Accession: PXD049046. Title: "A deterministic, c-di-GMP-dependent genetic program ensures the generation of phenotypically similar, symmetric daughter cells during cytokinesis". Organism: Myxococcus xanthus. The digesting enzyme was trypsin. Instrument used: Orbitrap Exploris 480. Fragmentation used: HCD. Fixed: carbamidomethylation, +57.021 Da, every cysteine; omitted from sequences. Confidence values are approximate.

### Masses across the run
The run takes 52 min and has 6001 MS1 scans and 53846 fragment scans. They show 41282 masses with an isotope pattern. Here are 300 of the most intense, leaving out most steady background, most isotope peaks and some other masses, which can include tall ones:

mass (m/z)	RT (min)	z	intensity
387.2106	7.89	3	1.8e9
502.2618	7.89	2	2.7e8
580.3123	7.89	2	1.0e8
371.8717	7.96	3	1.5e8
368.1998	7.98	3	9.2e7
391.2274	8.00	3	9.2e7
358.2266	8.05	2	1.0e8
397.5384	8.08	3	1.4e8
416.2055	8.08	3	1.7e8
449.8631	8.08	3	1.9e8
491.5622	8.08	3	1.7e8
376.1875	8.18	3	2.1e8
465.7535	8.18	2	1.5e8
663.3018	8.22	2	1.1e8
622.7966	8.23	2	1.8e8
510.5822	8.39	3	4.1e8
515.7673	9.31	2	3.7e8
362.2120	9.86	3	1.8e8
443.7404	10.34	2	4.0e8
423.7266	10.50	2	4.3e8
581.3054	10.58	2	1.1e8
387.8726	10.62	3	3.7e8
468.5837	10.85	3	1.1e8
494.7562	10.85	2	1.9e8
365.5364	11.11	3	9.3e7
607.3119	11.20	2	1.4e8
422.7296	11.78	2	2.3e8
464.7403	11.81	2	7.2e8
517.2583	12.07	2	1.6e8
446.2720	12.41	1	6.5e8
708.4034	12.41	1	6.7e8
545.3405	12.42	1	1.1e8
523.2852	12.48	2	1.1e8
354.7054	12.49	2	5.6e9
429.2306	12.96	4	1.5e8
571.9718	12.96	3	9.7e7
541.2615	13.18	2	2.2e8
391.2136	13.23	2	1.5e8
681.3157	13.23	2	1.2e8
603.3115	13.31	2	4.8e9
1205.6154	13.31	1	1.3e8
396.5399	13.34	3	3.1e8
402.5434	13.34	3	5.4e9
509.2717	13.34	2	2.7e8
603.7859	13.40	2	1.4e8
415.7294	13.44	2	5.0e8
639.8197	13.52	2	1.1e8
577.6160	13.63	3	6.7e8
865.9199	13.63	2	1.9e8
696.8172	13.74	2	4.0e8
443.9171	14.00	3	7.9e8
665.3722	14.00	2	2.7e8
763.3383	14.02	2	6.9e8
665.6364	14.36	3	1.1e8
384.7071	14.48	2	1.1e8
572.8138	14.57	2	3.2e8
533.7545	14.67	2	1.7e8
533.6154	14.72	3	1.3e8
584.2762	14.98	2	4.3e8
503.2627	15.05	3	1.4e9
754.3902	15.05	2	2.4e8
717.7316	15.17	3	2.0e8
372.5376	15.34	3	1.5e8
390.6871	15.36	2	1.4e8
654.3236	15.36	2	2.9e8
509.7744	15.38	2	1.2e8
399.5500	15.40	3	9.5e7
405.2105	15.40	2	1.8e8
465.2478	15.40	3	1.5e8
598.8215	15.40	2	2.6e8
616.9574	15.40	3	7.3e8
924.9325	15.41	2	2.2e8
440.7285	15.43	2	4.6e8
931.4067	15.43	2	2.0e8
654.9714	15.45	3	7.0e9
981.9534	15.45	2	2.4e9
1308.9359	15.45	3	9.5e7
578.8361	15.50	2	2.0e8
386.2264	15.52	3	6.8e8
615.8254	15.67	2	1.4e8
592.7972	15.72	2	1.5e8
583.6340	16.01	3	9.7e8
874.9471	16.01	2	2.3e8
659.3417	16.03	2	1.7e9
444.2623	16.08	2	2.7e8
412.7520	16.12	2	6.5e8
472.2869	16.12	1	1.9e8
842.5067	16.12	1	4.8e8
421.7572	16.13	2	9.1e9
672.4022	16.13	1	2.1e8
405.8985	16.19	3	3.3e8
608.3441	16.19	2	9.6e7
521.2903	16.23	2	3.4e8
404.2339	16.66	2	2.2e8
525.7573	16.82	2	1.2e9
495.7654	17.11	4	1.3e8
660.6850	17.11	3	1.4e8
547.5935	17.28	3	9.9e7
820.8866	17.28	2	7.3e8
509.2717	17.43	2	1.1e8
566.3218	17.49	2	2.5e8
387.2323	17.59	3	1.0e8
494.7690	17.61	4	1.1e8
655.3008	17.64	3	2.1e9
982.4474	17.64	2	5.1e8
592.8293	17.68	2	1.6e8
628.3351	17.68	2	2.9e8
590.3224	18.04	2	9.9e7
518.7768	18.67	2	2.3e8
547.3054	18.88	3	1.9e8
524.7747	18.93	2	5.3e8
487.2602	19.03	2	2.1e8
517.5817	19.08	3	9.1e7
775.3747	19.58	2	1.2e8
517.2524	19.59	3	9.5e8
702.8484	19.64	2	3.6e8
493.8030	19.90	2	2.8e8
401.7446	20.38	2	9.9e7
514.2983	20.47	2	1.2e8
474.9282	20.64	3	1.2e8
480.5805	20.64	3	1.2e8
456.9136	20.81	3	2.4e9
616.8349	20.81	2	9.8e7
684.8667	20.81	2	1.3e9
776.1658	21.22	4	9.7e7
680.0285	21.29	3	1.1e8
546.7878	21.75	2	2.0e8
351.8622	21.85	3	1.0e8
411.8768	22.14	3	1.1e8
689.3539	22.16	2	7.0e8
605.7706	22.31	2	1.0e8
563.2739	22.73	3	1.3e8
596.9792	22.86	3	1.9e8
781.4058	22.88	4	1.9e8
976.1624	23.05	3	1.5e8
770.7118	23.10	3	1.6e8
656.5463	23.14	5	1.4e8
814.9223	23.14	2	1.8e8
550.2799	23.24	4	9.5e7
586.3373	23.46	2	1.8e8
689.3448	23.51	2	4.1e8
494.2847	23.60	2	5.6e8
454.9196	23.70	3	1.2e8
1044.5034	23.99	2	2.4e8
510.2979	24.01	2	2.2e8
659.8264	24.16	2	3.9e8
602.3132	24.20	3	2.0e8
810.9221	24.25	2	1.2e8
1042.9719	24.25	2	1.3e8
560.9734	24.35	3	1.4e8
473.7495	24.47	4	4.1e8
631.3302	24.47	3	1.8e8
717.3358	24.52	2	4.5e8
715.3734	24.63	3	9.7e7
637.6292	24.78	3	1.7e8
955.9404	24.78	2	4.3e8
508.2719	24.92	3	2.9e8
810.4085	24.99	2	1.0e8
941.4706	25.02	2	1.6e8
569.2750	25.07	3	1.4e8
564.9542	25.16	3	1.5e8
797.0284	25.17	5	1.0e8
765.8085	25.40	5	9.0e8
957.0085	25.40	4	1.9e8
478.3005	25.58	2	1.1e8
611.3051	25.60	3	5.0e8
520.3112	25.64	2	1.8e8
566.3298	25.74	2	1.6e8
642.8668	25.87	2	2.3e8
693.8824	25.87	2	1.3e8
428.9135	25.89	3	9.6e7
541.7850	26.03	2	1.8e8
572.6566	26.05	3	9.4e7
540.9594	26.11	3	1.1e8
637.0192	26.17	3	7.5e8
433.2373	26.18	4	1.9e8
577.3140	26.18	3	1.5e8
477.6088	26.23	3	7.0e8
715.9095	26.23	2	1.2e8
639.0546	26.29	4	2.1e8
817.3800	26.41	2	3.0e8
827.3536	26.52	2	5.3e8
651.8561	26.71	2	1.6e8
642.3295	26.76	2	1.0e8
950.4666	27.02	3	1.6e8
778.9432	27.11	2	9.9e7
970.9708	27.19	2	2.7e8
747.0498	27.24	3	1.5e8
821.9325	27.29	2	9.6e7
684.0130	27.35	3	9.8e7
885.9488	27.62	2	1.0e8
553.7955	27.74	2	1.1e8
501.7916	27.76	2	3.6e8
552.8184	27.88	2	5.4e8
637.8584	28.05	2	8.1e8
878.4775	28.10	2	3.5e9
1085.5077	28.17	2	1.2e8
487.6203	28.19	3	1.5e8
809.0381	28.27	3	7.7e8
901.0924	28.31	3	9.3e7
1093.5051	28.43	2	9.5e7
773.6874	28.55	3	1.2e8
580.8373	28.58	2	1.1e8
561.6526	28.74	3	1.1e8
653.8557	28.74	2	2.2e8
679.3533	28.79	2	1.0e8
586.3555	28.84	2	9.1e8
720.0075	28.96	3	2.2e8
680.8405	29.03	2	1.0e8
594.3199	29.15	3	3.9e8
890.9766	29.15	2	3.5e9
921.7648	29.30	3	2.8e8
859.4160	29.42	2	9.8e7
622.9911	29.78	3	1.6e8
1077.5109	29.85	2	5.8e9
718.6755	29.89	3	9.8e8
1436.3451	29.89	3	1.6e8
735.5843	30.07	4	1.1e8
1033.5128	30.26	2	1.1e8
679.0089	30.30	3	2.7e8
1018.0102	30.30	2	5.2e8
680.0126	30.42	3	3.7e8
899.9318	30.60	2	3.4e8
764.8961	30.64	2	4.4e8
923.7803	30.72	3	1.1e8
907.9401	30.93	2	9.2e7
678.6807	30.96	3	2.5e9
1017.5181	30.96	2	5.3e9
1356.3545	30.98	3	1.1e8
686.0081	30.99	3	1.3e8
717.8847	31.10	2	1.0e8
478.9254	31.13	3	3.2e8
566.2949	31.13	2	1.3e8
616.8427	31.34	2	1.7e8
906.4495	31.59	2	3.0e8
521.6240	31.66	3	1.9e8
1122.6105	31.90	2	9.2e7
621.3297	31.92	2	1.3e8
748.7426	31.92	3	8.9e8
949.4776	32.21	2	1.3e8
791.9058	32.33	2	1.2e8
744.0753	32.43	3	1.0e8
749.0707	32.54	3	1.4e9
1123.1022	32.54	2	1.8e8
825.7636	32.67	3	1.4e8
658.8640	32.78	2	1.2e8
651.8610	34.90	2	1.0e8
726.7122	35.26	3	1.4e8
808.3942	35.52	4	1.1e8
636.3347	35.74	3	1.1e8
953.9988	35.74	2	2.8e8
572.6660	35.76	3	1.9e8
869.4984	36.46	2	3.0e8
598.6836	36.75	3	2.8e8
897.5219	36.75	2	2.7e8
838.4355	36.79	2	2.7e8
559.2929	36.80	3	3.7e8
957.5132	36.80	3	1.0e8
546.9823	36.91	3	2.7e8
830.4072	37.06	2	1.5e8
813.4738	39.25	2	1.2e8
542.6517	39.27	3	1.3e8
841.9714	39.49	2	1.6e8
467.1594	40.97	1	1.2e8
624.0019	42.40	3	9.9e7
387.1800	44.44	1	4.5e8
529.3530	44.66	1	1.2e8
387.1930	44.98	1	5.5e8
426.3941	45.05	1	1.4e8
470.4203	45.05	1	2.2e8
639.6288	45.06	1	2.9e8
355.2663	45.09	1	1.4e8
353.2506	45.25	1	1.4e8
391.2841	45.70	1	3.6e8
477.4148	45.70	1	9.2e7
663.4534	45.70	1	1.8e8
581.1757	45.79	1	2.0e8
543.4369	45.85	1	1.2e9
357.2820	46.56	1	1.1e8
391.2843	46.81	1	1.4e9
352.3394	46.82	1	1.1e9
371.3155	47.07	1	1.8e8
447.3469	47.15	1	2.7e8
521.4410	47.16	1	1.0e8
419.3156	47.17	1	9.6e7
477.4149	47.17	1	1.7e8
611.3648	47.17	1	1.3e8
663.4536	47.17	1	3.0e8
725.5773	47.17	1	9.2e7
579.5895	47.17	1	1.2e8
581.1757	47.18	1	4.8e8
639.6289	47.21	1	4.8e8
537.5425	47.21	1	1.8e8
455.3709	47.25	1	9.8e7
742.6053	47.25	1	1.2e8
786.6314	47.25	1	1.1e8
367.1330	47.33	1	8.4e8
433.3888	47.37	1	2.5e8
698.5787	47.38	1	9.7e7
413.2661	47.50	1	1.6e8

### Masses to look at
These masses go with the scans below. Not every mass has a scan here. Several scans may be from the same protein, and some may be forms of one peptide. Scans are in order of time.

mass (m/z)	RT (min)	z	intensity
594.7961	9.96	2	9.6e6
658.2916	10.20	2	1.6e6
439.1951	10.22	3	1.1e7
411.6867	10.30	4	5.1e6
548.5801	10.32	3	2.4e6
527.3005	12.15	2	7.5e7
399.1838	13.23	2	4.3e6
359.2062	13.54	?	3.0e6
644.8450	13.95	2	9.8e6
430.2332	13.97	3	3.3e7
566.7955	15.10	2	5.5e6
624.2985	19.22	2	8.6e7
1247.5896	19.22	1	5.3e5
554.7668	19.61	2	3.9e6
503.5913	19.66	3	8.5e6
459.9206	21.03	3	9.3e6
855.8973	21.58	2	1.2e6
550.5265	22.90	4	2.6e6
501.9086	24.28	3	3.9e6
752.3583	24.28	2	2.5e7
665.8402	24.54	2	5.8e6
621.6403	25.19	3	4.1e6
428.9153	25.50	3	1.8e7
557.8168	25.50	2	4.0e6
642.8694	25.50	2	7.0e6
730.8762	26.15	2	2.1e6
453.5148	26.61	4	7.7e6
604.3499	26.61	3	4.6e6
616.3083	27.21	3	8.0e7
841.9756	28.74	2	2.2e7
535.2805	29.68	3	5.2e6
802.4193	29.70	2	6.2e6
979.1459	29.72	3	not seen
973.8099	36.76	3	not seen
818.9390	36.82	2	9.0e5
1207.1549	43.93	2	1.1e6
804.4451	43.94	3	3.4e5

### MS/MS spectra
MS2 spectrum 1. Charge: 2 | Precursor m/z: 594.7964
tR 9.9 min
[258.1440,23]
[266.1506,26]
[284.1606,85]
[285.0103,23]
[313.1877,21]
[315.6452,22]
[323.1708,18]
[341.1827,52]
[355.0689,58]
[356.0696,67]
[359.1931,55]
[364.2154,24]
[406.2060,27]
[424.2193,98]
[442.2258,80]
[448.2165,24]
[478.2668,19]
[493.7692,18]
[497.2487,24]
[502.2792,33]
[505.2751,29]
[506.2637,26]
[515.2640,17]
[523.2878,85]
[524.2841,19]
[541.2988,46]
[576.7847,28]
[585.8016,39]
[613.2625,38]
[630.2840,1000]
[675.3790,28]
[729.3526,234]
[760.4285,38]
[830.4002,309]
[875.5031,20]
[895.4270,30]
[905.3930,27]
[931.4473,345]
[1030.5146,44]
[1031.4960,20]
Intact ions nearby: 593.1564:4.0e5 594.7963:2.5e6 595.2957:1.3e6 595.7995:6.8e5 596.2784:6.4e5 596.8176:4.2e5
Peak labels: 630.2840: y5, 315.6452: y5^2, 729.3526: y6, 830.4002: y7, 931.4473: y8, 1030.5146: y9, 258.1440: b3, 359.1931: b4, 613.2625: y5-NH3, 341.1827: b4-H2O, 442.2258: b5-H2O, 541.2988: b6-H2O, 497.2487: internal-PNRE
Possible peptides:
1. GTVTTVPNRED (99%)
Protein: Small ribosomal subunit protein uS4A (rpsD1, Q1D749)

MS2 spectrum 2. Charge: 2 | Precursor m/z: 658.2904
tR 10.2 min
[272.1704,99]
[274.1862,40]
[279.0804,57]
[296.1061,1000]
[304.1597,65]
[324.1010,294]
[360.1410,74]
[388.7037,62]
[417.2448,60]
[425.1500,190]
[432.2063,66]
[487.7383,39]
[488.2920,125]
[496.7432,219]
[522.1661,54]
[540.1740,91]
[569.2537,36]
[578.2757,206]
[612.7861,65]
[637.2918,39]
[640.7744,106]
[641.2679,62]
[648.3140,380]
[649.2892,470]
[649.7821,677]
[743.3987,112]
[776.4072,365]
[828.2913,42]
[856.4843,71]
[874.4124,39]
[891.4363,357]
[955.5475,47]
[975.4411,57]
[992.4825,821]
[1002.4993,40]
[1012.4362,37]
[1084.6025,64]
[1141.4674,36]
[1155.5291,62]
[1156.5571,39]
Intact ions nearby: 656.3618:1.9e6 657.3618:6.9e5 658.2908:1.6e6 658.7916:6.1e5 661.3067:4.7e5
Peak labels: 304.1597: y2, 417.2448: y3, 648.3140: y5, 776.4072: y6, 388.7037: y6^2, 891.4363: y7, 992.4825: y8, 496.7432: y8^2, 1155.5291: y9, 578.2757: y9^2, 324.1010: b2, 425.1500: b3, 540.1740: b4, 828.2913: b6, 1012.4362: b8, 1141.4674: b9, 874.4124: y7-NH3, 975.4411: y8-NH3, 487.7383: y8-H2O^2, 522.1661: b4-H2O, 296.1061: a2, 649.2892: precursor-H2O^2, 649.7821: precursor-NH3^2
Possible peptides:
1. CYTDKCAIER (99%)
Protein: Small ribosomal subunit protein uS4A (rpsD1, Q1D749)

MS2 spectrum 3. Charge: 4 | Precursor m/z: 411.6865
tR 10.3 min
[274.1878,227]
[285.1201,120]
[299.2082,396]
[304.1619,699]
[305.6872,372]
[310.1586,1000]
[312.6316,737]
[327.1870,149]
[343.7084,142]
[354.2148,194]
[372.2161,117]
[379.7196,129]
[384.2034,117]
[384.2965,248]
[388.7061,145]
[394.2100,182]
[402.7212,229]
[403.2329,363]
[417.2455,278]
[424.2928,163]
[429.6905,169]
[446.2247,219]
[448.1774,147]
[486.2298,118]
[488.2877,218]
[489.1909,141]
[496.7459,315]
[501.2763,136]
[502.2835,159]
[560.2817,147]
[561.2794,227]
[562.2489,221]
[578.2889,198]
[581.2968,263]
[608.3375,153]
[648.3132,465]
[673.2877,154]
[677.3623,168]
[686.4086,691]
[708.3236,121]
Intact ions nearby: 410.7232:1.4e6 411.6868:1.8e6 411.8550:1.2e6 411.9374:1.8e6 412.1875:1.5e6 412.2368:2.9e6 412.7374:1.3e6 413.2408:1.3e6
Against scan 2, the neutral mass is about 328.15 Da heavier. Shared peaks include that scan's y2, y3, y5, y6^2 and y8^2.
Peak labels: 304.1619: y2, 417.2455: y3, 488.2877: y4, 648.3132: y5, 388.7061: y6^2, 446.2247: y7^2, 496.7459: y8^2, 489.1909: b4
Possible peptides:
1. GDRCYTDKCAIER (99%)
Protein: Small ribosomal subunit protein uS4A (rpsD1, Q1D749)

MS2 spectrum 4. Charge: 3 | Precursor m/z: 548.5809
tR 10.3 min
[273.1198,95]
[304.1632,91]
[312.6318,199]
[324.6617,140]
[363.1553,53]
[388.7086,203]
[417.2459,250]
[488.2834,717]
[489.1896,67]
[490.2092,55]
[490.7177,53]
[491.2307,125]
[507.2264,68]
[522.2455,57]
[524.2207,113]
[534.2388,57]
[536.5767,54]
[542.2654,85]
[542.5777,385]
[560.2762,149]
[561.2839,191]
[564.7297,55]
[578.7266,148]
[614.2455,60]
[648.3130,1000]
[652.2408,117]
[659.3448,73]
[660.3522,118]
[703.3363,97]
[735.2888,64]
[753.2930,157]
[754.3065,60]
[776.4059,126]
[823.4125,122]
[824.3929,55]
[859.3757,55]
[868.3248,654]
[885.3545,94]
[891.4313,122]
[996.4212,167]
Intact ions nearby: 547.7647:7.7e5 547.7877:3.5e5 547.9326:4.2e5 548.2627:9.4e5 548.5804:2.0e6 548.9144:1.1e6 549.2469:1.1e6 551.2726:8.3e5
Same neutral mass as scan 3, in a different charge state and at about the same time. The peaks in common include scan 3's b4, y2, y3, y4, y5 and y6^2.
Peak labels: 304.1632: y2, 417.2459: y3, 488.2834: y4, 648.3130: y5, 324.6617: y5^2, 776.4059: y6, 388.7086: y6^2, 891.4313: y7, 491.2307: y11^3, 489.1896: b4, 652.2408: b5, 753.2930: b6, 868.3248: b7, 996.4212: b8, 578.7266: b9^2, 614.2455: b10^2, 735.2888: b6-H2O, 490.2092: b8-NH3^2, 542.5777: precursor-H2O^3
Possible peptides:
1. GDRCYTDKCAIER (99%)
Protein: Small ribosomal subunit protein uS4A (rpsD1, Q1D749)

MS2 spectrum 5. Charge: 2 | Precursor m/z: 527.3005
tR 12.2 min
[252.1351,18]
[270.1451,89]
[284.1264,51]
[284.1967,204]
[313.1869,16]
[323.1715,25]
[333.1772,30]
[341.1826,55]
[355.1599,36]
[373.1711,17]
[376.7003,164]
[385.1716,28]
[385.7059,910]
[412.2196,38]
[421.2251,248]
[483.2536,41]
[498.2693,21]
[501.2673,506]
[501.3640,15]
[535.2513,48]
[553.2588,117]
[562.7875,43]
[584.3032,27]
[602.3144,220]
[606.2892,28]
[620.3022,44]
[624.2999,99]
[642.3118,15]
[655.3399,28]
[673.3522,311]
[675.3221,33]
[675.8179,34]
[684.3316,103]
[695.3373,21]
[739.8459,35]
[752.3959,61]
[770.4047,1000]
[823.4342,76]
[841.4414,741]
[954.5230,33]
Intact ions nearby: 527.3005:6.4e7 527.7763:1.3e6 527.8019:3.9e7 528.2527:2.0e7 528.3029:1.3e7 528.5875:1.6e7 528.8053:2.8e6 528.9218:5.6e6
Peak labels: 333.1772: y3, 501.2673: y5, 602.3144: y6, 673.3522: y7, 770.4047: y8, 385.7059: y8^2, 841.4414: y9, 421.2251: y9^2, 954.5230: y10, 284.1967: b3, 483.2536: y5-H2O, 584.3032: y6-H2O, 655.3399: y7-H2O, 752.3959: y8-H2O, 376.7003: y8-H2O^2, 823.4342: y9-H2O, 412.2196: y9-H2O^2, 252.1351: internal-PAT-H2O, 270.1451: internal-PAT, 284.1264: internal-PAD, 341.1826: internal-APAT, 355.1599: internal-PADA, 385.1716: internal-TPAD, 553.2588: internal-PATPAD
Possible peptides:
1. VIAPATPADAK (99%)
Protein: Pyruvate dehydrogenase beta subunit (pdhB, Q6ZZC5)

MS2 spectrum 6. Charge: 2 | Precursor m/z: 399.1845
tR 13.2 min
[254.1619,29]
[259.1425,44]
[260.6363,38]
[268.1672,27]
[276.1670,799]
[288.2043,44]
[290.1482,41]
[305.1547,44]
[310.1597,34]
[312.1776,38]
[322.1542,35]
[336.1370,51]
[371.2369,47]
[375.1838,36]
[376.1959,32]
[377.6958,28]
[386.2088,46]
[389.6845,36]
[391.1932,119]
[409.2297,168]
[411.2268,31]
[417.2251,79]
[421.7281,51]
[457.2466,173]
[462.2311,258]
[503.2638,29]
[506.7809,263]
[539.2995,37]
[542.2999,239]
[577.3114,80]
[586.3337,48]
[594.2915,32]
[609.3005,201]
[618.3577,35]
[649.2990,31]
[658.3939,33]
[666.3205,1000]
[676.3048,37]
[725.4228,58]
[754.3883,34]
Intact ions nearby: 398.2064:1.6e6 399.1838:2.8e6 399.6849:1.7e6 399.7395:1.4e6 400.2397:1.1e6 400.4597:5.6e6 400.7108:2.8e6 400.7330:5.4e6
Peak labels: 276.1670: y2, 391.1932: y3, 462.2311: y4, 609.3005: y5, 305.1547: y5^2, 666.3205: y6, 336.1370: b3, 259.1425: y2-NH3, 649.2990: y6-NH3
Possible peptides:
1. MGFADTR (99%)
Protein: Small ribosomal subunit protein uS4A (rpsD1, Q1D749)

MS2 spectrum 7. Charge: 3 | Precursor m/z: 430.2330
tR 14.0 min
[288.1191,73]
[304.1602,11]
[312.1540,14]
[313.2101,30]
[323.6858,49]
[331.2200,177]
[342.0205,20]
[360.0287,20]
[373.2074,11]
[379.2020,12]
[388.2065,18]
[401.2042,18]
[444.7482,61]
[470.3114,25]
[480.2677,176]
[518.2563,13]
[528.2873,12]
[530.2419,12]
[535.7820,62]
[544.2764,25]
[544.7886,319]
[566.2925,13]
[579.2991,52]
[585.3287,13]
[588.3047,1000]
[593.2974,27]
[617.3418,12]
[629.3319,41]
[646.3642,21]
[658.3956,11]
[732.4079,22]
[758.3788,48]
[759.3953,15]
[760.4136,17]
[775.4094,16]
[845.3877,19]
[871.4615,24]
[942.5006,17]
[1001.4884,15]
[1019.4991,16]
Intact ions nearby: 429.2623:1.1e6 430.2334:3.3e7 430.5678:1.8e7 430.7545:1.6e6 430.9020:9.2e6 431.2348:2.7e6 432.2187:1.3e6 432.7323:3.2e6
Peak labels: 331.2200: y2, 646.3642: y5, 323.6858: y5^2, 775.4094: y6, 388.2065: y6^2, 444.7482: y7^2, 480.2677: y8^2, 544.7886: y9^2, 588.3047: y10^2, 401.2042: b4, 313.2101: y2-H2O, 528.2873: y4-NH3, 629.3319: y5-NH3, 758.3788: y6-NH3, 379.2020: y6-H2O^2, 871.4615: y7-NH3, 942.5006: y8-NH3, 535.7820: y9-H2O^2, 579.2991: y10-H2O^2, 312.1540: b3-H2O, 373.2074: a4, 288.1191: internal-SEA
Possible peptides:
1. ISEALETVDRR (99%)
Protein: Small ribosomal subunit protein uS4A (rpsD1, Q1D749)

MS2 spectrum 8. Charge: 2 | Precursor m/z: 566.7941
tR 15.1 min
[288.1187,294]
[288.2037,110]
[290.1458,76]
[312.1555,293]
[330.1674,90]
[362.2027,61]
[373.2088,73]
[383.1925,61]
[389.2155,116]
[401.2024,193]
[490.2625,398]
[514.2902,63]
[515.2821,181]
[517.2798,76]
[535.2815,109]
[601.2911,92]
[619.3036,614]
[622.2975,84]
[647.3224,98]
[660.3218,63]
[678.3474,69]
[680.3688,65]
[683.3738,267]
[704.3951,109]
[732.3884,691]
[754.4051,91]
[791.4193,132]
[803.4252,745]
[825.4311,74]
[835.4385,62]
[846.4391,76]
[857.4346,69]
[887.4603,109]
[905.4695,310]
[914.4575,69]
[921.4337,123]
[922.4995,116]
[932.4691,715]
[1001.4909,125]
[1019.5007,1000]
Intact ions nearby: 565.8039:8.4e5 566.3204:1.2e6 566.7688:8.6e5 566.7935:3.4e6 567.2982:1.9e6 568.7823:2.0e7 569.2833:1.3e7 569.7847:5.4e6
Against scan 7, the neutral mass is about 156.10 Da lighter. The peaks in common include that scan's b4. Moved by the same mass: scan 7's y5 to 490.2625 (y4 here), y6 to 619.3036 (y5 here).
Peak labels: 290.1458: y2, 389.2155: y3, 490.2625: y4, 619.3036: y5, 732.3884: y6, 803.4252: y7, 932.4691: y8, 1019.5007: y9, 330.1674: b3, 401.2024: b4, 514.2902: b5, 601.2911: y5-H2O, 914.4575: y8-H2O, 1001.4909: y9-H2O, 312.1555: b3-H2O, 383.1925: b4-H2O, 825.4311: b8-H2O, 373.2088: a4, 288.1187: internal-SEA
Possible peptides:
1. ISEALETVDR (99%)
Protein: Small ribosomal subunit protein uS4A (rpsD1, Q1D749)

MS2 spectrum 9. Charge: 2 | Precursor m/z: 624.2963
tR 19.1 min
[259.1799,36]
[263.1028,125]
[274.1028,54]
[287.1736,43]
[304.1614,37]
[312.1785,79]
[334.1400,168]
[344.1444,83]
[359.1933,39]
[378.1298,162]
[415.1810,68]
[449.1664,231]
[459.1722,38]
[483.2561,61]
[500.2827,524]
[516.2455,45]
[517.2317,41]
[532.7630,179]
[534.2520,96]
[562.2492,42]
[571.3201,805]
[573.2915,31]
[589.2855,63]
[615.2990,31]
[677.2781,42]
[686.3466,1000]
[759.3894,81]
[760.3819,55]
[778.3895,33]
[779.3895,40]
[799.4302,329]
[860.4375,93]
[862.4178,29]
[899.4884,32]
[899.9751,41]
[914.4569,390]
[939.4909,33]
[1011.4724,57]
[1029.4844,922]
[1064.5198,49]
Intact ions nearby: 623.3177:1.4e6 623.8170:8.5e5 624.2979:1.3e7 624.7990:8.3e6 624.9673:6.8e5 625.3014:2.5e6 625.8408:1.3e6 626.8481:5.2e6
Peak labels: 304.1614: y2, 500.2827: y4, 571.3201: y5, 686.3466: y6, 799.4302: y7, 914.4569: y8, 1029.4844: y9, 334.1400: b3, 449.1664: b4, 562.2492: b5, 677.2781: b6, 483.2561: y4-NH3, 1011.4724: y9-H2O, 534.2520: a5, 615.2990: precursor-H2O^2, 263.1028: internal-FD, 344.1444: internal-DDL, 378.1298: internal-FDD, 415.1810: internal-DLDA, 459.1722: internal-DDLD
Possible peptides:
1. AFDDLDAPVER (99%)
Protein: Pyruvate dehydrogenase beta subunit (pdhB, Q6ZZC5)

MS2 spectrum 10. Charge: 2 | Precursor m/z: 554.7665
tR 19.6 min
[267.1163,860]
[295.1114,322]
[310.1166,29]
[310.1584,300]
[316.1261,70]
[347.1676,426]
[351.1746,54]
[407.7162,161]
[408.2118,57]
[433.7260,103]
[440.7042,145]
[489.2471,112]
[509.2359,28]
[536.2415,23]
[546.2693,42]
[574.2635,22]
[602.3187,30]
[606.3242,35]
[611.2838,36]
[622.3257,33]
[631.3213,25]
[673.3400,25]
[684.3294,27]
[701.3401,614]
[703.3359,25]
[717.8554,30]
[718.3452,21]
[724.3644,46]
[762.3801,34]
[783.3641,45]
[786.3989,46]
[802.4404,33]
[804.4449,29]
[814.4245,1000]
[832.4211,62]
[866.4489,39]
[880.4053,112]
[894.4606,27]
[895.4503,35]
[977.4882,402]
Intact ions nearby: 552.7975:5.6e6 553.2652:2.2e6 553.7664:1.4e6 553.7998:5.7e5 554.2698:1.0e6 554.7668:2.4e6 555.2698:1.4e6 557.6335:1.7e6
Peak labels: 347.1676: y3, 701.3401: y4, 351.1746: y4^2, 814.4245: y5, 407.7162: y5^2, 977.4882: y6, 489.2471: y6^2, 295.1114: b2, 267.1163: a2
Possible peptides:
1. MYLK[+226.0776]GDR (90%)
Protein: Small ribosomal subunit protein uS4A (rpsD1, Q1D749)

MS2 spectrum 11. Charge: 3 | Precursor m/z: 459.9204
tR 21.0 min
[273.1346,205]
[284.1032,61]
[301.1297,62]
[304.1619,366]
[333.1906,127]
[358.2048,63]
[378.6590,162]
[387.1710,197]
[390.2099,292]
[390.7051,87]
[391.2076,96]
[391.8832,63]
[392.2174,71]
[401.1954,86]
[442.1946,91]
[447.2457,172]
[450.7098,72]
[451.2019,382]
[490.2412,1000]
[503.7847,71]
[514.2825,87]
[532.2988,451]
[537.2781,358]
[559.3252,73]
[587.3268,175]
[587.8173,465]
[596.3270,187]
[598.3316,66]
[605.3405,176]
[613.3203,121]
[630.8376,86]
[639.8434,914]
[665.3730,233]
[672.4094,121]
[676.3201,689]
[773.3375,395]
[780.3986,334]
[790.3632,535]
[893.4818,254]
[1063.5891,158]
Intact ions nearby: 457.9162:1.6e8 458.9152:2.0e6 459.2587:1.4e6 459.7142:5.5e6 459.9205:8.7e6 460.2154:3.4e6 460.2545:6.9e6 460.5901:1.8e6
Peak labels: 333.1906: y3, 390.2099: y4, 537.2781: y5, 665.3730: y6, 780.3986: y7, 390.7051: y7^2, 893.4818: y8, 447.2457: y8^2, 503.7847: y9^2, 1063.5891: y10, 532.2988: y10^2, 596.3270: y11^2, 639.8434: y12^2, 587.3268: y11-H2O^2, 587.8173: y11-NH3^2, 630.8376: y12-H2O^2, 514.2825: b10-H2O^2
Possible peptides:
1. VSQGLLDKFGSAR (99%)
Protein: Pyruvate dehydrogenase beta subunit (pdhB, Q6ZZC5)

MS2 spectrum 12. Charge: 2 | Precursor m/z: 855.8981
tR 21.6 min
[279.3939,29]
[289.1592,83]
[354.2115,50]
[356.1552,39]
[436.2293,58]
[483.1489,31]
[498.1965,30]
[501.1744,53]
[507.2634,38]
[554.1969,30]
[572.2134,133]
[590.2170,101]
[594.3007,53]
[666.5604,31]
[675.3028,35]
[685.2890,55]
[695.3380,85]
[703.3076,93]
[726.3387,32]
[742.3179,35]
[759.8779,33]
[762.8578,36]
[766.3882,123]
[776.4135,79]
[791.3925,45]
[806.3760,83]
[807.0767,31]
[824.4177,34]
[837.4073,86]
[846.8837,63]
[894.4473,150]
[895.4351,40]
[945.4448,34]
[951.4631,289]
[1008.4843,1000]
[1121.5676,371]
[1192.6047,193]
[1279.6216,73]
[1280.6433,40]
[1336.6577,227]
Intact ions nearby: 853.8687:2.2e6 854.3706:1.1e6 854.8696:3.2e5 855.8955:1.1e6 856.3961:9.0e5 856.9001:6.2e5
Peak labels: 289.1592: y3, 436.2293: y4, 507.2634: y5, 594.3007: y6, 695.3380: y7, 766.3882: y8, 837.4073: y9, 894.4473: y10, 951.4631: y11, 1008.4843: y12, 1121.5676: y13, 1192.6047: y14, 1279.6216: y15, 1336.6577: y16, 762.8578: y18^2, 590.2170: b7, 703.3076: b8, 501.1744: b6-H2O, 572.2134: b7-H2O, 685.2890: b8-H2O, 742.3179: b9-H2O, 846.8837: precursor-H2O^2
Possible peptides:
1. DAGMGSALGGGAATSAFGGR (99%)
Protein: Protein-export membrane protein SecG (secG, A0A7Y4IEK2)

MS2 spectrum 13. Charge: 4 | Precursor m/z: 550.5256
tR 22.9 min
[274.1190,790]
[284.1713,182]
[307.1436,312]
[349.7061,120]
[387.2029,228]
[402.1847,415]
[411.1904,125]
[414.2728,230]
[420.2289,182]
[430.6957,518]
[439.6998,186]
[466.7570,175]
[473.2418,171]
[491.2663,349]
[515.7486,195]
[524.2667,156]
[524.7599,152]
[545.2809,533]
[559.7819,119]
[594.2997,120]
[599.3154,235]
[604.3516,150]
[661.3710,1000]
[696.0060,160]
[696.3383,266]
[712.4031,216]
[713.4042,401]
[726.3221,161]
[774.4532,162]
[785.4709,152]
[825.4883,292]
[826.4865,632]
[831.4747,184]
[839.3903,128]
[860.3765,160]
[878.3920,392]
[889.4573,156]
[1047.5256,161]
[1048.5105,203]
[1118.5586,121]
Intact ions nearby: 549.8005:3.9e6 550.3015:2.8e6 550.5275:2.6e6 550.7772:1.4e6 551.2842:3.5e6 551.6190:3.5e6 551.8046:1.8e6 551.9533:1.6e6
Peak labels: 414.2728: y4, 349.7061: y6^2, 466.7570: y8^2, 1047.5256: y9, 524.2667: y9^2, 1118.5586: y10, 559.7819: y10^2, 696.0060: y19^3, 839.3903: b8, 515.7486: y9-NH3^2, 696.3383: y19^3 iso1
Possible peptides:
1. LSSQHSQALEAN[+0.9840]YAHFPGLK (90%)
Protein: Pyruvate dehydrogenase beta subunit (pdhB, Q6ZZC5)

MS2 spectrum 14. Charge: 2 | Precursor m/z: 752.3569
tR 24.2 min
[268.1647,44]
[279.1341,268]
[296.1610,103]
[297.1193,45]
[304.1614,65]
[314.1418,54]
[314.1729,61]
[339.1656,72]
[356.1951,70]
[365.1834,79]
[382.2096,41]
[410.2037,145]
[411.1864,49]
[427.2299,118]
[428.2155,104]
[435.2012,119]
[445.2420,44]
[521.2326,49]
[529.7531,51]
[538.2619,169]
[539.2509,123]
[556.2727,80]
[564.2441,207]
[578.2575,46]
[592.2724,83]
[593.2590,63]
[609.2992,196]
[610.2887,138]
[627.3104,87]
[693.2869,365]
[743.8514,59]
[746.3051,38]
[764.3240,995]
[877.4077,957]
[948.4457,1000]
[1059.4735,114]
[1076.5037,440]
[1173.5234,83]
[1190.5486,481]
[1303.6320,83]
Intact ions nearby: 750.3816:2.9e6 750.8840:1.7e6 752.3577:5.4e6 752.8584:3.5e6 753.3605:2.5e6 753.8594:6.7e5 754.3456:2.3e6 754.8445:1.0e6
Peak labels: 304.1614: y2, 435.2012: y3, 564.2441: y4, 693.2869: y5, 764.3240: y6, 877.4077: y7, 948.4457: y8, 1076.5037: y9, 1190.5486: y10, 1303.6320: y11, 314.1729: b3, 428.2155: b4, 556.2727: b5, 627.3104: b6, 1059.4735: y9-NH3, 529.7531: y9-H2O^2, 1173.5234: y10-NH3, 296.1610: b3-H2O, 410.2037: b4-H2O, 411.1864: b4-NH3, 538.2619: b5-H2O, 539.2509: b5-NH3, 609.2992: b6-H2O, 610.2887: b6-NH3, 743.8514: precursor-NH3^2, 356.1951: internal-LNQ, 427.2299: internal-ALNQ
Possible peptides:
1. EALNQALAEEMER (99%)
Protein: Pyruvate dehydrogenase beta subunit (pdhB, Q6ZZC5)

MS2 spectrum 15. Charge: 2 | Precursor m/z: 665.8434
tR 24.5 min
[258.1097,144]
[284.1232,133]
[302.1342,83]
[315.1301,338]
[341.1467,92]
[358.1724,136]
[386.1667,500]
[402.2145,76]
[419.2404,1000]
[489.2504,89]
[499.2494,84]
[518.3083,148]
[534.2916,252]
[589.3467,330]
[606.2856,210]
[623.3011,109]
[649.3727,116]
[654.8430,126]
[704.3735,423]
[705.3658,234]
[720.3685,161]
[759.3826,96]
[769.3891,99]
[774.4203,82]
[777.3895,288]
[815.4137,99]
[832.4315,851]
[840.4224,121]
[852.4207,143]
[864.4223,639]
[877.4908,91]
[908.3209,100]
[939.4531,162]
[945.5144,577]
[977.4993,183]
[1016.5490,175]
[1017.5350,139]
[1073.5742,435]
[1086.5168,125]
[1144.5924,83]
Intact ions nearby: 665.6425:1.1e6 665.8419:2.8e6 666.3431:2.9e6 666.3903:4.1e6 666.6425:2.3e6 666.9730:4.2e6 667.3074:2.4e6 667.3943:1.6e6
Peak labels: 419.2404: y3, 518.3083: y4, 589.3467: y5, 704.3735: y6, 832.4315: y7, 945.5144: y8, 1016.5490: y9, 1073.5742: y10, 258.1097: b3, 315.1301: b4, 386.1667: b5, 499.2494: b6, 402.2145: y3-NH3, 358.1724: a5
Possible peptides:
1. DAAGAIQDAVPFR (99%)
Protein: Lipoprotein (MXAN_7199, Q1CWB1)

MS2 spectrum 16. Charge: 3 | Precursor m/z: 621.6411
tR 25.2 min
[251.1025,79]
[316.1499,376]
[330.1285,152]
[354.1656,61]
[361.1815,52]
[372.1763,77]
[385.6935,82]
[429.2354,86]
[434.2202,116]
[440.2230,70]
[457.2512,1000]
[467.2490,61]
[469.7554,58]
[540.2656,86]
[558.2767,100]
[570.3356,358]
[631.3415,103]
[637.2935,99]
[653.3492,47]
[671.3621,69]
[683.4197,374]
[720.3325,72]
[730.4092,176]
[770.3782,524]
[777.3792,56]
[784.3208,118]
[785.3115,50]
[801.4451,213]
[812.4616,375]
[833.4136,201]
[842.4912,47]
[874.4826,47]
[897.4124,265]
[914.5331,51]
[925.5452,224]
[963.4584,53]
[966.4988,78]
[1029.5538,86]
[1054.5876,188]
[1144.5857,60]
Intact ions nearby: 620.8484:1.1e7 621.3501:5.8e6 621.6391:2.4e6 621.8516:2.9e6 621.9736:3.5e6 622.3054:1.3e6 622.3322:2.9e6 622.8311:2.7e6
Peak labels: 361.1815: y3, 637.2935: y5, 784.3208: y6, 897.4124: y7, 770.3782: b7, 385.6935: b7^2, 434.2202: b8^2, 966.4988: b9, 720.3325: y6-CH4SO, 833.4136: y7-CH4SO
Possible peptides:
1. AAIRDENPVLM[+15.9949]FEGER (45%)
2. AAIRDENPVIM[+15.9949]FEGER (45%)
Mass alone cannot separate the I and L versions.
Protein: Pyruvate dehydrogenase beta subunit (pdhB, Q6ZZC5)

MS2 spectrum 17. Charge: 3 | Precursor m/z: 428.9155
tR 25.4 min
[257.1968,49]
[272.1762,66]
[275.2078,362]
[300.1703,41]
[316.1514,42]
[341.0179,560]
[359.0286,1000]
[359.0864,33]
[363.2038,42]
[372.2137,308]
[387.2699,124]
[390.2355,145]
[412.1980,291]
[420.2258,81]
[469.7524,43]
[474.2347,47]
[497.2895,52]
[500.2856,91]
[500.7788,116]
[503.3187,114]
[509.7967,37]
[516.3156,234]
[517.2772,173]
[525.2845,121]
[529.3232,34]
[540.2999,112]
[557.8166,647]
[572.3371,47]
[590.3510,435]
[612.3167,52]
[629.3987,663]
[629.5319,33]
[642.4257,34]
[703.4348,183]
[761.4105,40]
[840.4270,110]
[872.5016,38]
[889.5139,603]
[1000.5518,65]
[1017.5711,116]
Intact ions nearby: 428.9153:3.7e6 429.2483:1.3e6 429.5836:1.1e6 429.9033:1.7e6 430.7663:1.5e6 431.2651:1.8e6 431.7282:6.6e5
Peak labels: 275.2078: y2, 390.2355: y3, 503.3187: y4, 590.3510: y5, 703.4348: y6, 889.5139: y7, 1017.5711: y8, 557.8166: y9^2, 372.2137: y9^3, 257.1968: y2-H2O, 572.3371: y5-H2O, 1000.5518: y8-NH3, 500.2856: y8-H2O^2, 500.7788: y8-NH3^2, 272.1762: internal-WI-CO, 300.1703: internal-WI, 316.1514: internal-SLD, 412.1980: internal-PQW, 525.2845: internal-IPQW, 612.3167: internal-PQWIS
Possible peptides:
1. GIPQWISLDKK (99%)
Protein: Small ribosomal subunit protein uS4A (rpsD1, Q1D749)

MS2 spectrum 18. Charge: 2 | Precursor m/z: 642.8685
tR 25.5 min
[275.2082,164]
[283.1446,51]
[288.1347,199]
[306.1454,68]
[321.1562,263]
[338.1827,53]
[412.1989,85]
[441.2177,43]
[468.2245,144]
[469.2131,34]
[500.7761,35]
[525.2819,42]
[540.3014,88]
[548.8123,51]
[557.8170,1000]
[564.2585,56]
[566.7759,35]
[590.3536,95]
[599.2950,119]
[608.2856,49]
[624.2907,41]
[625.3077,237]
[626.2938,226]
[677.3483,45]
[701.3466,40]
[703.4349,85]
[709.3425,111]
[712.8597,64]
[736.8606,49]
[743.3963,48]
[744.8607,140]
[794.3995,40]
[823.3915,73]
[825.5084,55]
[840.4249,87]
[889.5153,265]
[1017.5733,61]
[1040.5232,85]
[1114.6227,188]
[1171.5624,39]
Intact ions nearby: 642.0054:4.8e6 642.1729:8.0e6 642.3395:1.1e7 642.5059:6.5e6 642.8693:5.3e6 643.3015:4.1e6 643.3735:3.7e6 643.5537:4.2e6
Same neutral mass as scan 17, at another charge and at about the same time. Shared peaks include scan 17's y2, y5, y6, y7, y8 and y9^2.
Peak labels: 275.2082: y2, 590.3536: y5, 703.4349: y6, 889.5153: y7, 1017.5733: y8, 1114.6227: y9, 557.8170: y9^2, 500.7761: y8-NH3^2, 548.8123: y9-H2O^2, 412.1989: internal-PQW, 525.2819: internal-IPQW
Possible peptides:
1. GIPQWISLDKK (99%)
Protein: Small ribosomal subunit protein uS4A (rpsD1, Q1D749)

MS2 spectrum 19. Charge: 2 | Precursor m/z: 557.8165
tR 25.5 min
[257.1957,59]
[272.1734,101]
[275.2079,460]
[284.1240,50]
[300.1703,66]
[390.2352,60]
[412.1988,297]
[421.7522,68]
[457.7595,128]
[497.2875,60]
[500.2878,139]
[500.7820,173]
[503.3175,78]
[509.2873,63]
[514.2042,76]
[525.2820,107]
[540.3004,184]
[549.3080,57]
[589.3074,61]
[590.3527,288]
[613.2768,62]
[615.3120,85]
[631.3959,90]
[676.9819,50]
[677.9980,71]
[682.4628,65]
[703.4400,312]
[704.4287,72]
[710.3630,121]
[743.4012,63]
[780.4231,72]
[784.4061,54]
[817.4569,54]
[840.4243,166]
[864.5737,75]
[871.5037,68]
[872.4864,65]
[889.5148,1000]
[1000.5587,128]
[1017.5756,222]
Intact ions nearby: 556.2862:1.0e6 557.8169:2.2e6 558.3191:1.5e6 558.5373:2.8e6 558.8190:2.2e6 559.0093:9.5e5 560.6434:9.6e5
Relative to scan 18, this peptide measures about 170.10 Da lighter. The two peak together, so the shorter may have broken off the longer in the ion source. The peaks in common include that scan's y2, y5, y6, y7 and y8.
Peak labels: 275.2079: y2, 390.2352: y3, 503.3175: y4, 590.3527: y5, 703.4400: y6, 889.5148: y7, 1017.5756: y8, 509.2873: y8^2, 412.1988: b3, 525.2820: b4, 840.4243: b7, 257.1957: y2-H2O, 871.5037: y7-H2O, 872.4864: y7-NH3, 500.2878: y8-H2O^2, 500.7820: y8-NH3^2, 497.2875: a4, 549.3080: precursor-NH3^2, 272.1734: internal-WI-CO, 300.1703: internal-WI
Possible peptides:
1. PQWISLDKK (99%)
Protein: Small ribosomal subunit protein uS4A (rpsD1, Q1D749)

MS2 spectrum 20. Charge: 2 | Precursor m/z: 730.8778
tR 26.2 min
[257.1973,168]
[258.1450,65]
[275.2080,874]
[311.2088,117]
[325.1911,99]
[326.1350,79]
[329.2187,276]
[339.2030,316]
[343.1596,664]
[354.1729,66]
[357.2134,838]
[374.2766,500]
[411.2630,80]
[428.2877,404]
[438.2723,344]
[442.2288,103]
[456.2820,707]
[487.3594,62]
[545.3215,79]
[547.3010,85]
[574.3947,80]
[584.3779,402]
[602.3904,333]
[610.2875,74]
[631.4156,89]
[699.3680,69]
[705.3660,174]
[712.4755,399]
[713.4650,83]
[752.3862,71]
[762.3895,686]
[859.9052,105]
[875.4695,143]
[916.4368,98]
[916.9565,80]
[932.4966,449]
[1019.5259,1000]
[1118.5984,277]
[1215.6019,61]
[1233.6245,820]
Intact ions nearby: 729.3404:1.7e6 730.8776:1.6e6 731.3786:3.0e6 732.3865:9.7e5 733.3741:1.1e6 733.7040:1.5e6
Peak labels: 547.3010: y4, 705.3660: y6, 762.3895: y7, 875.4695: y8, 932.4966: y9, 1019.5259: y10, 1118.5984: y11, 1233.6245: y12, 343.1596: b3, 442.2288: b4, 699.3680: b7, 1215.6019: y12-H2O, 326.1350: b3-NH3, 258.1450: internal-SGL, 357.2134: internal-VSGL
Possible peptides:
1. NIDVSGLGGTSWVR (99%)
Protein: Isopentenyl-diphosphate delta-isomerase (fni, Q1D2E7)

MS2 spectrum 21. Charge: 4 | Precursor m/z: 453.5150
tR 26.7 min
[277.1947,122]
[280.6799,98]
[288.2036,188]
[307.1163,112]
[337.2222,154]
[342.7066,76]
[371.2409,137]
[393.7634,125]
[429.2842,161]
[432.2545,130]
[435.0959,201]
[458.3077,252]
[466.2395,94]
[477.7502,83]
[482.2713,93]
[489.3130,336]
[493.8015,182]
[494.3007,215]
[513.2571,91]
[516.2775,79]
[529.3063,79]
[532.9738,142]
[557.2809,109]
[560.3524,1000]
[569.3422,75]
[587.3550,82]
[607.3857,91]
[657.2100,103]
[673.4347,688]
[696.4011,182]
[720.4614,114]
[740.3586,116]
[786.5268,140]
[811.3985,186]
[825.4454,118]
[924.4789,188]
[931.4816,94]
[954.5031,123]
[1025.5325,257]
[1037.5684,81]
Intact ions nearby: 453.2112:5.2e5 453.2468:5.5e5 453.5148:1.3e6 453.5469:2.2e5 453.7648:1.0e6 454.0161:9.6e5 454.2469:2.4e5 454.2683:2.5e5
Peak labels: 489.3130: y4, 560.3524: y5, 280.6799: y5^2, 673.4347: y6, 337.2222: y6^2, 786.5268: y7, 393.7634: y7^2, 429.2842: y8^2, 493.8015: y9^2, 532.9738: y14^3, 371.2409: b3, 696.4011: b6, 825.4454: b7, 954.5031: b8, 477.7502: b8^2, 1025.5325: b9, 513.2571: b9^2, 482.2713: internal-RPLD, 494.3007: y9^2 iso1
Possible peptides:
1. TLRPLDEEAILASVRK (99%)
Protein: Pyruvate dehydrogenase beta subunit (pdhB, Q6ZZC5)

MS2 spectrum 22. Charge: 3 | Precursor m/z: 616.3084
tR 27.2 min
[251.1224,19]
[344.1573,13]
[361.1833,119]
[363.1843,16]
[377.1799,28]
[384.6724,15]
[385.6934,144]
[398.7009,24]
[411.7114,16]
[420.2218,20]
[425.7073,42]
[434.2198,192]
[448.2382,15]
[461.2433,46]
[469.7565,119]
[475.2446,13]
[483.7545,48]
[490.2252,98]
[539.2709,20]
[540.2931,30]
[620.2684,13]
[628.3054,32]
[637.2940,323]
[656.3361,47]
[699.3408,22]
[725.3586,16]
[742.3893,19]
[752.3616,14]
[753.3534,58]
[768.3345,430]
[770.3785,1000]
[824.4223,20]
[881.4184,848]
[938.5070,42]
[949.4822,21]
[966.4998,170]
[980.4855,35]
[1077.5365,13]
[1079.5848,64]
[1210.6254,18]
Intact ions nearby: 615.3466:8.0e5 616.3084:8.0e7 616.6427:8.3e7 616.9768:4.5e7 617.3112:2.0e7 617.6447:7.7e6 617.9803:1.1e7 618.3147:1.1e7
Peak labels: 361.1833: y3, 490.2252: y4, 637.2940: y5, 768.3345: y6, 384.6724: y6^2, 881.4184: y7, 980.4855: y8, 1077.5365: y9, 539.2709: y9^2, 656.3361: b6, 770.3785: b7, 385.6934: b7^2, 434.2198: b8^2, 966.4998: b9, 483.7545: b9^2, 1079.5848: b10, 540.2931: b10^2, 1210.6254: b11, 344.1573: y3-NH3, 620.2684: y5-NH3, 752.3616: b7-H2O, 753.3534: b7-NH3, 377.1799: b7-NH3^2, 425.7073: b8-NH3^2, 949.4822: b9-NH3, 475.2446: b9-NH3^2, 742.3893: a7, 938.5070: a9
Possible peptides:
1. AAIRDENPVLMFEGER (50%)
2. AAIRDENPVIMFEGER (50%)
Mass alone cannot separate the I and L versions.
Protein: Pyruvate dehydrogenase beta subunit (pdhB, Q6ZZC5)

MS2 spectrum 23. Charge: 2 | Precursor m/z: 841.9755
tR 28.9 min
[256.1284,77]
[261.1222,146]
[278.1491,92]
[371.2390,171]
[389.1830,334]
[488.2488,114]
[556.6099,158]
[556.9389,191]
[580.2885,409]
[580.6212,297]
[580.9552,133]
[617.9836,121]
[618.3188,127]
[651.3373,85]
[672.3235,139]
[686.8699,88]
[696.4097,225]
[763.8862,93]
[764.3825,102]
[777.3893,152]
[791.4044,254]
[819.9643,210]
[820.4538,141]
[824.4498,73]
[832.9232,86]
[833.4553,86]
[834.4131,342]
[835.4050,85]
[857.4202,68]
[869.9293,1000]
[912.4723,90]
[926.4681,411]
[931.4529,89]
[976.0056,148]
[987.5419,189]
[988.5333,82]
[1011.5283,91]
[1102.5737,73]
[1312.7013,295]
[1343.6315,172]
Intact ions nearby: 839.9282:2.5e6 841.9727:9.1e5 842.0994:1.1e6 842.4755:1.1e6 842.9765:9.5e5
Peak labels: 987.5419: y9, 1102.5737: y10, 1312.7013: y12, 371.2390: b3, 696.4097: b6, 833.4553: precursor-NH3^2
Possible peptides:
1. TLRPLDEEAILASVR (60%)
Protein: Pyruvate dehydrogenase beta subunit (pdhB, Q6ZZC5), if the peptide is right

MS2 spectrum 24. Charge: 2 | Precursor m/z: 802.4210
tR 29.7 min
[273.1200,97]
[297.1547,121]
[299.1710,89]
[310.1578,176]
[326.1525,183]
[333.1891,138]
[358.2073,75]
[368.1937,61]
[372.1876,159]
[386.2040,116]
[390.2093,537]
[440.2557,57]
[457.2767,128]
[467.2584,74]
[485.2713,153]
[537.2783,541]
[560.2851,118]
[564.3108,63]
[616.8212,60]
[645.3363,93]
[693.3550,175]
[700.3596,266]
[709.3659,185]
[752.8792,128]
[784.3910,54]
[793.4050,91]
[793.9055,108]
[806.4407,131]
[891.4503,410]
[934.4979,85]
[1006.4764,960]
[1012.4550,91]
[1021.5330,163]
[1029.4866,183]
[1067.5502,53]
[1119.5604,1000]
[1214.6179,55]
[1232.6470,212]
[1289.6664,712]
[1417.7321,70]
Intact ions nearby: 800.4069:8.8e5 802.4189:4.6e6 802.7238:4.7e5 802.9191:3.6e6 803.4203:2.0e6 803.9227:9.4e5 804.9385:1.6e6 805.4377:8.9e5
Relative to scan 11, the neutral mass is about 226.09 Da heavier. The peaks in common include scan 11's y3, y4 and y5. Moved by the same mass, divided by the ion's charge: that scan's y6 to 891.4503, y7 to 1006.4764, y8 to 1119.5604, y8^2 to 560.2851, y9^2 to 616.8212.
Peak labels: 333.1891: y3, 390.2093: y4, 537.2783: y5, 891.4503: y6, 1006.4764: y7, 1119.5604: y8, 560.2851: y8^2, 1232.6470: y9, 616.8212: y9^2, 1289.6664: y10, 645.3363: y10^2, 1417.7321: y11, 709.3659: y11^2, 752.8792: y12^2, 372.1876: b4, 485.2713: b5, 1067.5502: b8, 1214.6179: b9, 700.3596: y11-H2O^2, 297.1547: b3-H2O, 467.2584: b5-H2O, 457.2767: a5, 793.4050: precursor-H2O^2, 793.9055: precursor-NH3^2, 273.1200: internal-SQG, 299.1710: internal-QGL, 386.2040: internal-SQGL
Possible peptides:
1. VSQGLLDK[+226.0776]FGSAR (90%)
Protein: Pyruvate dehydrogenase beta subunit (pdhB, Q6ZZC5)

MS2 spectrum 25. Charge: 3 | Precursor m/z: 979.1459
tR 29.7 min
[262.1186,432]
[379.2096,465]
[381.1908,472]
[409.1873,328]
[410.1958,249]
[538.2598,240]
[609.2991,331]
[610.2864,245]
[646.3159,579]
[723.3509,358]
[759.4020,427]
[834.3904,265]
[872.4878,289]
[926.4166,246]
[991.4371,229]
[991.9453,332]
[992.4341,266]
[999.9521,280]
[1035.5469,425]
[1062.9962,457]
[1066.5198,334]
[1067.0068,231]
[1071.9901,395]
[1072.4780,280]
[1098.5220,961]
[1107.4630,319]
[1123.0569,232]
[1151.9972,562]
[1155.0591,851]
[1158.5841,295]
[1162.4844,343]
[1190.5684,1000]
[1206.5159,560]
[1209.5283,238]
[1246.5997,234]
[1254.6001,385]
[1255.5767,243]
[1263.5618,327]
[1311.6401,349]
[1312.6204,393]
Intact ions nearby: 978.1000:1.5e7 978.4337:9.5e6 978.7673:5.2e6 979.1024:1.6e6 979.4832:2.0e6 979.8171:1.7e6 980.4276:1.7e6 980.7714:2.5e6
Peak labels: 646.3159: y6, 759.4020: y7, 872.4878: y8, 1035.5469: y9, 1062.9962: y18^2, 1098.5220: y19^2, 1155.0591: y20^2, 1190.5684: y21^2, 1254.6001: y22^2, 1311.6401: y23^2, 1066.5198: y19-CH4SO^2, 1123.0569: y20-CH4SO^2, 1158.5841: y21-CH4SO^2, 410.1958: b4-H2O, 538.2598: b5-H2O, 609.2991: b6-H2O, 610.2864: b6-NH3
Possible peptides:
1. EALNQALAEEM[+15.9949]ERDANVYLIGEEVGR (90%)
Protein: Pyruvate dehydrogenase beta subunit (pdhB, Q6ZZC5)

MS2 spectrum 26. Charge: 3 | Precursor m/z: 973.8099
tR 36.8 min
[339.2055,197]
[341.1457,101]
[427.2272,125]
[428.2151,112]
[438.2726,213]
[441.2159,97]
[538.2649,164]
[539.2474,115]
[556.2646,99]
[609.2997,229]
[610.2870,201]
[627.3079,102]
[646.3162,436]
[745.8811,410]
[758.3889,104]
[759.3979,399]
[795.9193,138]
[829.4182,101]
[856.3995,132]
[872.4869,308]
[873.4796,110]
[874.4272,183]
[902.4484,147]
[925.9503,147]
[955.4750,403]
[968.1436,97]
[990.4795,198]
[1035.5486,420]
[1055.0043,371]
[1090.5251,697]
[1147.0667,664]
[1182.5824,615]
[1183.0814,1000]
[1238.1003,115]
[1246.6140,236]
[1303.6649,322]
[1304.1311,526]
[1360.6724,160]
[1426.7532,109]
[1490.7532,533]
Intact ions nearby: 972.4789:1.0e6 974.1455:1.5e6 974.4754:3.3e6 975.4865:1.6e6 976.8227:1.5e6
Relative to scan 25, this peptide measures about 16.01 Da lighter. The peaks in common include that scan's y6, y7, y8 and y9. Moved by the same mass, divided by the ion's charge: scan 25's y18^2 to 1055.0043, y19^2 to 1090.5251, y20^2 to 1147.0667, y21^2 to 1182.5824, y22^2 to 1246.6140.
Peak labels: 646.3162: y6, 759.3979: y7, 872.4869: y8, 1035.5486: y9, 795.9193: y14^2, 925.9503: y16^2, 990.4795: y17^2, 1055.0043: y18^2, 1090.5251: y19^2, 1147.0667: y20^2, 1182.5824: y21^2, 1246.6140: y22^2, 428.2151: b4, 627.3079: b6, 1238.1003: y22-NH3^2, 538.2649: b5-H2O, 539.2474: b5-NH3, 609.2997: b6-H2O, 610.2870: b6-NH3, 968.1436: precursor-NH3^3, 1183.0814: y21^2 iso1
Possible peptides:
1. EALNQALAEEMERDANVYLIGEEVGR (90%)
Protein: Pyruvate dehydrogenase beta subunit (pdhB, Q6ZZC5)

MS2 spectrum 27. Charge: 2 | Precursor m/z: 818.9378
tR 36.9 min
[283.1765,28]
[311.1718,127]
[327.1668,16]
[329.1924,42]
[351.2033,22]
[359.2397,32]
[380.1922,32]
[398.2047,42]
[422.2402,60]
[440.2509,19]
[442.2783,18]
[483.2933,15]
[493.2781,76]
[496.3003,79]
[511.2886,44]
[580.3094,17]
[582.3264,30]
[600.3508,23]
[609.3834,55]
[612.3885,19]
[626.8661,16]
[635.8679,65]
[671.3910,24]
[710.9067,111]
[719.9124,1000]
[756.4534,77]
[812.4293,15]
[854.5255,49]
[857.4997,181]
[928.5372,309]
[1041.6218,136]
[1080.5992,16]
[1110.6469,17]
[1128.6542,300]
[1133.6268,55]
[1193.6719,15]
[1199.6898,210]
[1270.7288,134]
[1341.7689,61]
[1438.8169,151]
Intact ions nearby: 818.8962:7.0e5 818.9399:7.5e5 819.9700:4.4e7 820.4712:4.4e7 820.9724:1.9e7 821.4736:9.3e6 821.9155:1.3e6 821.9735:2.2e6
Peak labels: 329.1924: y3, 442.2783: y4, 612.3885: y6, 1133.6268: y11
Possible peptides:
1. EAFGVSSSFLGLLPGR (90%)
Protein: thioredoxin-dependent peroxiredoxin (HNV28_18405, A0A7Y4IJA5)

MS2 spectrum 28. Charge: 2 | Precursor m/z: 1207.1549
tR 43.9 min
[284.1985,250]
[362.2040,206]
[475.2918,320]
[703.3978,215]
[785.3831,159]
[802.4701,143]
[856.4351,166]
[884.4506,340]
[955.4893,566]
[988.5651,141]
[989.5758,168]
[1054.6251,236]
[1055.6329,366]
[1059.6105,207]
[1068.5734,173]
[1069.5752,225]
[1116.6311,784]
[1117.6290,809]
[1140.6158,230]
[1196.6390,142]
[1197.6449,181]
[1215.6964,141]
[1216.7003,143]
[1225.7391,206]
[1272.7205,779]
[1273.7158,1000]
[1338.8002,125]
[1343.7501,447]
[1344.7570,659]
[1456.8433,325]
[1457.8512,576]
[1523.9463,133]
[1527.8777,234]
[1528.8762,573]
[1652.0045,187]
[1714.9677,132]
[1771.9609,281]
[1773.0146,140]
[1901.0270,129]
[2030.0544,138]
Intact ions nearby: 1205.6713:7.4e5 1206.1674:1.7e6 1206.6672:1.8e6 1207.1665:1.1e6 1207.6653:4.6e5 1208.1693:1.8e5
Peak labels: 362.2040: y3, 475.2918: y4, 703.3978: y6, 802.4701: y7, 988.5651: y9, 1059.6105: y10, 1116.6311: y11, 1215.6964: y12, 1272.7205: y13, 1343.7501: y14, 1456.8433: y15, 1527.8777: y16, 284.1985: b3, 884.4506: b8, 955.4893: b9, 1068.5734: b10, 1196.6390: b12, 1197.6449: precursor-NH3^2, 989.5758: y9 iso1, 1069.5752: b10 iso1, 1117.6290: y11 iso1, 1216.7003: y12 iso1, 1273.7158: y13 iso1, 1344.7570: y14 iso1, 1457.8512: y15 iso1, 1528.8762: y16 iso1
Possible peptides:
1. AVIVEEGWALAGVGASVVDIIQSK selected as M+2 (90%)
Protein: Pyruvate dehydrogenase beta subunit (pdhB, Q6ZZC5)

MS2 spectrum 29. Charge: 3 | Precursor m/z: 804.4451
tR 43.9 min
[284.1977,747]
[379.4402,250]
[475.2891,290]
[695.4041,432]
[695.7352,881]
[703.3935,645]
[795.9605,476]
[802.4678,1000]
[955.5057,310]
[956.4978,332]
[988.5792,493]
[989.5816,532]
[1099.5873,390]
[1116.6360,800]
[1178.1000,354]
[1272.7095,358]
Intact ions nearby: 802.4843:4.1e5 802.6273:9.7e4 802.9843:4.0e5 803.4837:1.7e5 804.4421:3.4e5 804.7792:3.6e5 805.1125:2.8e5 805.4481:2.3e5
Peak labels: 475.2891: y4, 703.3935: y6, 802.4678: y7, 988.5792: y9, 1116.6360: y11, 1272.7095: y13, 284.1977: b3, 955.5057: b9, 1099.5873: y11-NH3, 989.5816: y9 iso1
Possible peptides:
1. AVIVEEGWALAGVGASVVDIIQSK (90%)
Protein: Pyruvate dehydrogenase beta subunit (pdhB, Q6ZZC5)

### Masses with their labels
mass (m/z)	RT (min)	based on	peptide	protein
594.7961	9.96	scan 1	GTVTTVPNRED	rpsD1
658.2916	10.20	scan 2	CYTDKCAIER	rpsD1
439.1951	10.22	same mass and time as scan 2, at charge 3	CYTDKCAIER	rpsD1
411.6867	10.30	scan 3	GDRCYTDKCAIER	rpsD1
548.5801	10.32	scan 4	GDRCYTDKCAIER	rpsD1
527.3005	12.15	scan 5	VIAPATPADAK	pdhB
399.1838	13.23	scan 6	MGFADTR	rpsD1
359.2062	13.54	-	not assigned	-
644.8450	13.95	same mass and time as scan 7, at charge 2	ISEALETVDRR	rpsD1
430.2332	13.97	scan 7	ISEALETVDRR	rpsD1
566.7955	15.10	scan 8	ISEALETVDR	rpsD1
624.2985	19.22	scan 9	AFDDLDAPVER	pdhB
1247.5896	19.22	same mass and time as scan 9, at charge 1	AFDDLDAPVER	pdhB
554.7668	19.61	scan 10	MYLK[+226.0776]GDR	rpsD1
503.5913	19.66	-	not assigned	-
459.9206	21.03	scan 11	VSQGLLDKFGSAR	pdhB
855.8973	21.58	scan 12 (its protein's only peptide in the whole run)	DAGMGSALGGGAATSAFGGR	secG (rests on one peptide)
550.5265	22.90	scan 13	LSSQHSQALEAN[+0.9840]YAHFPGLK	pdhB
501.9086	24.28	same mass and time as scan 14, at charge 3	EALNQALAEEMER	pdhB
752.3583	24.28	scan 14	EALNQALAEEMER	pdhB
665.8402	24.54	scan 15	DAAGAIQDAVPFR	Lipoprotein (Q1CWB1)
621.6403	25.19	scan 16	AAIRDENPVLM[+15.9949]FEGER (I or L uncertain)	pdhB
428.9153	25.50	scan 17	GIPQWISLDKK	rpsD1
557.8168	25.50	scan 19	PQWISLDKK	rpsD1
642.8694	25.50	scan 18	GIPQWISLDKK	rpsD1
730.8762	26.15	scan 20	NIDVSGLGGTSWVR	fni
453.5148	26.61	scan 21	TLRPLDEEAILASVRK	pdhB
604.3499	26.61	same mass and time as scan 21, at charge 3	TLRPLDEEAILASVRK	pdhB
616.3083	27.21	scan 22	AAIRDENPVLMFEGER (I or L uncertain)	pdhB
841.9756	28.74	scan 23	TLRPLDEEAILASVR (uncertain)	pdhB, if the peptide is right
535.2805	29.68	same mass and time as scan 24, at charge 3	VSQGLLDK[+226.0776]FGSAR	pdhB
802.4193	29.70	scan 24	VSQGLLDK[+226.0776]FGSAR	pdhB
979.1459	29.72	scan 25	EALNQALAEEM[+15.9949]ERDANVYLIGEEVGR	pdhB
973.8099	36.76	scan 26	EALNQALAEEMERDANVYLIGEEVGR	pdhB
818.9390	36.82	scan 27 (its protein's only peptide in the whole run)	EAFGVSSSFLGLLPGR	thioredoxin-dependent peroxiredoxin (A0A7Y4IJA5) (rests on one peptide)
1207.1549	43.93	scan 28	AVIVEEGWALAGVGASVVDIIQSK selected as M+2	pdhB
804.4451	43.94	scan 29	AVIVEEGWALAGVGASVVDIIQSK	pdhB

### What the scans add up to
- Scans 1, 2, 3, 4, 6, 7, 8, 10, 17, 18 and 19: 9 peptides of Small ribosomal subunit protein uS4A (rpsD1, Q1D749). These scans cover residues 19-35, 107-113, 157-178 and 182-192 of its 208 residues.
- Scans 5, 9, 11, 13, 14, 16, 21, 22, 24, 25, 26, 28 and 29: 9 peptides of Pyruvate dehydrogenase beta subunit (pdhB, Q6ZZC5). These scans cover residues 8-33, 40-52, 125-155, 160-175, 237-252 and 256-290 of its 328 residues. Scan 23 may belong here too.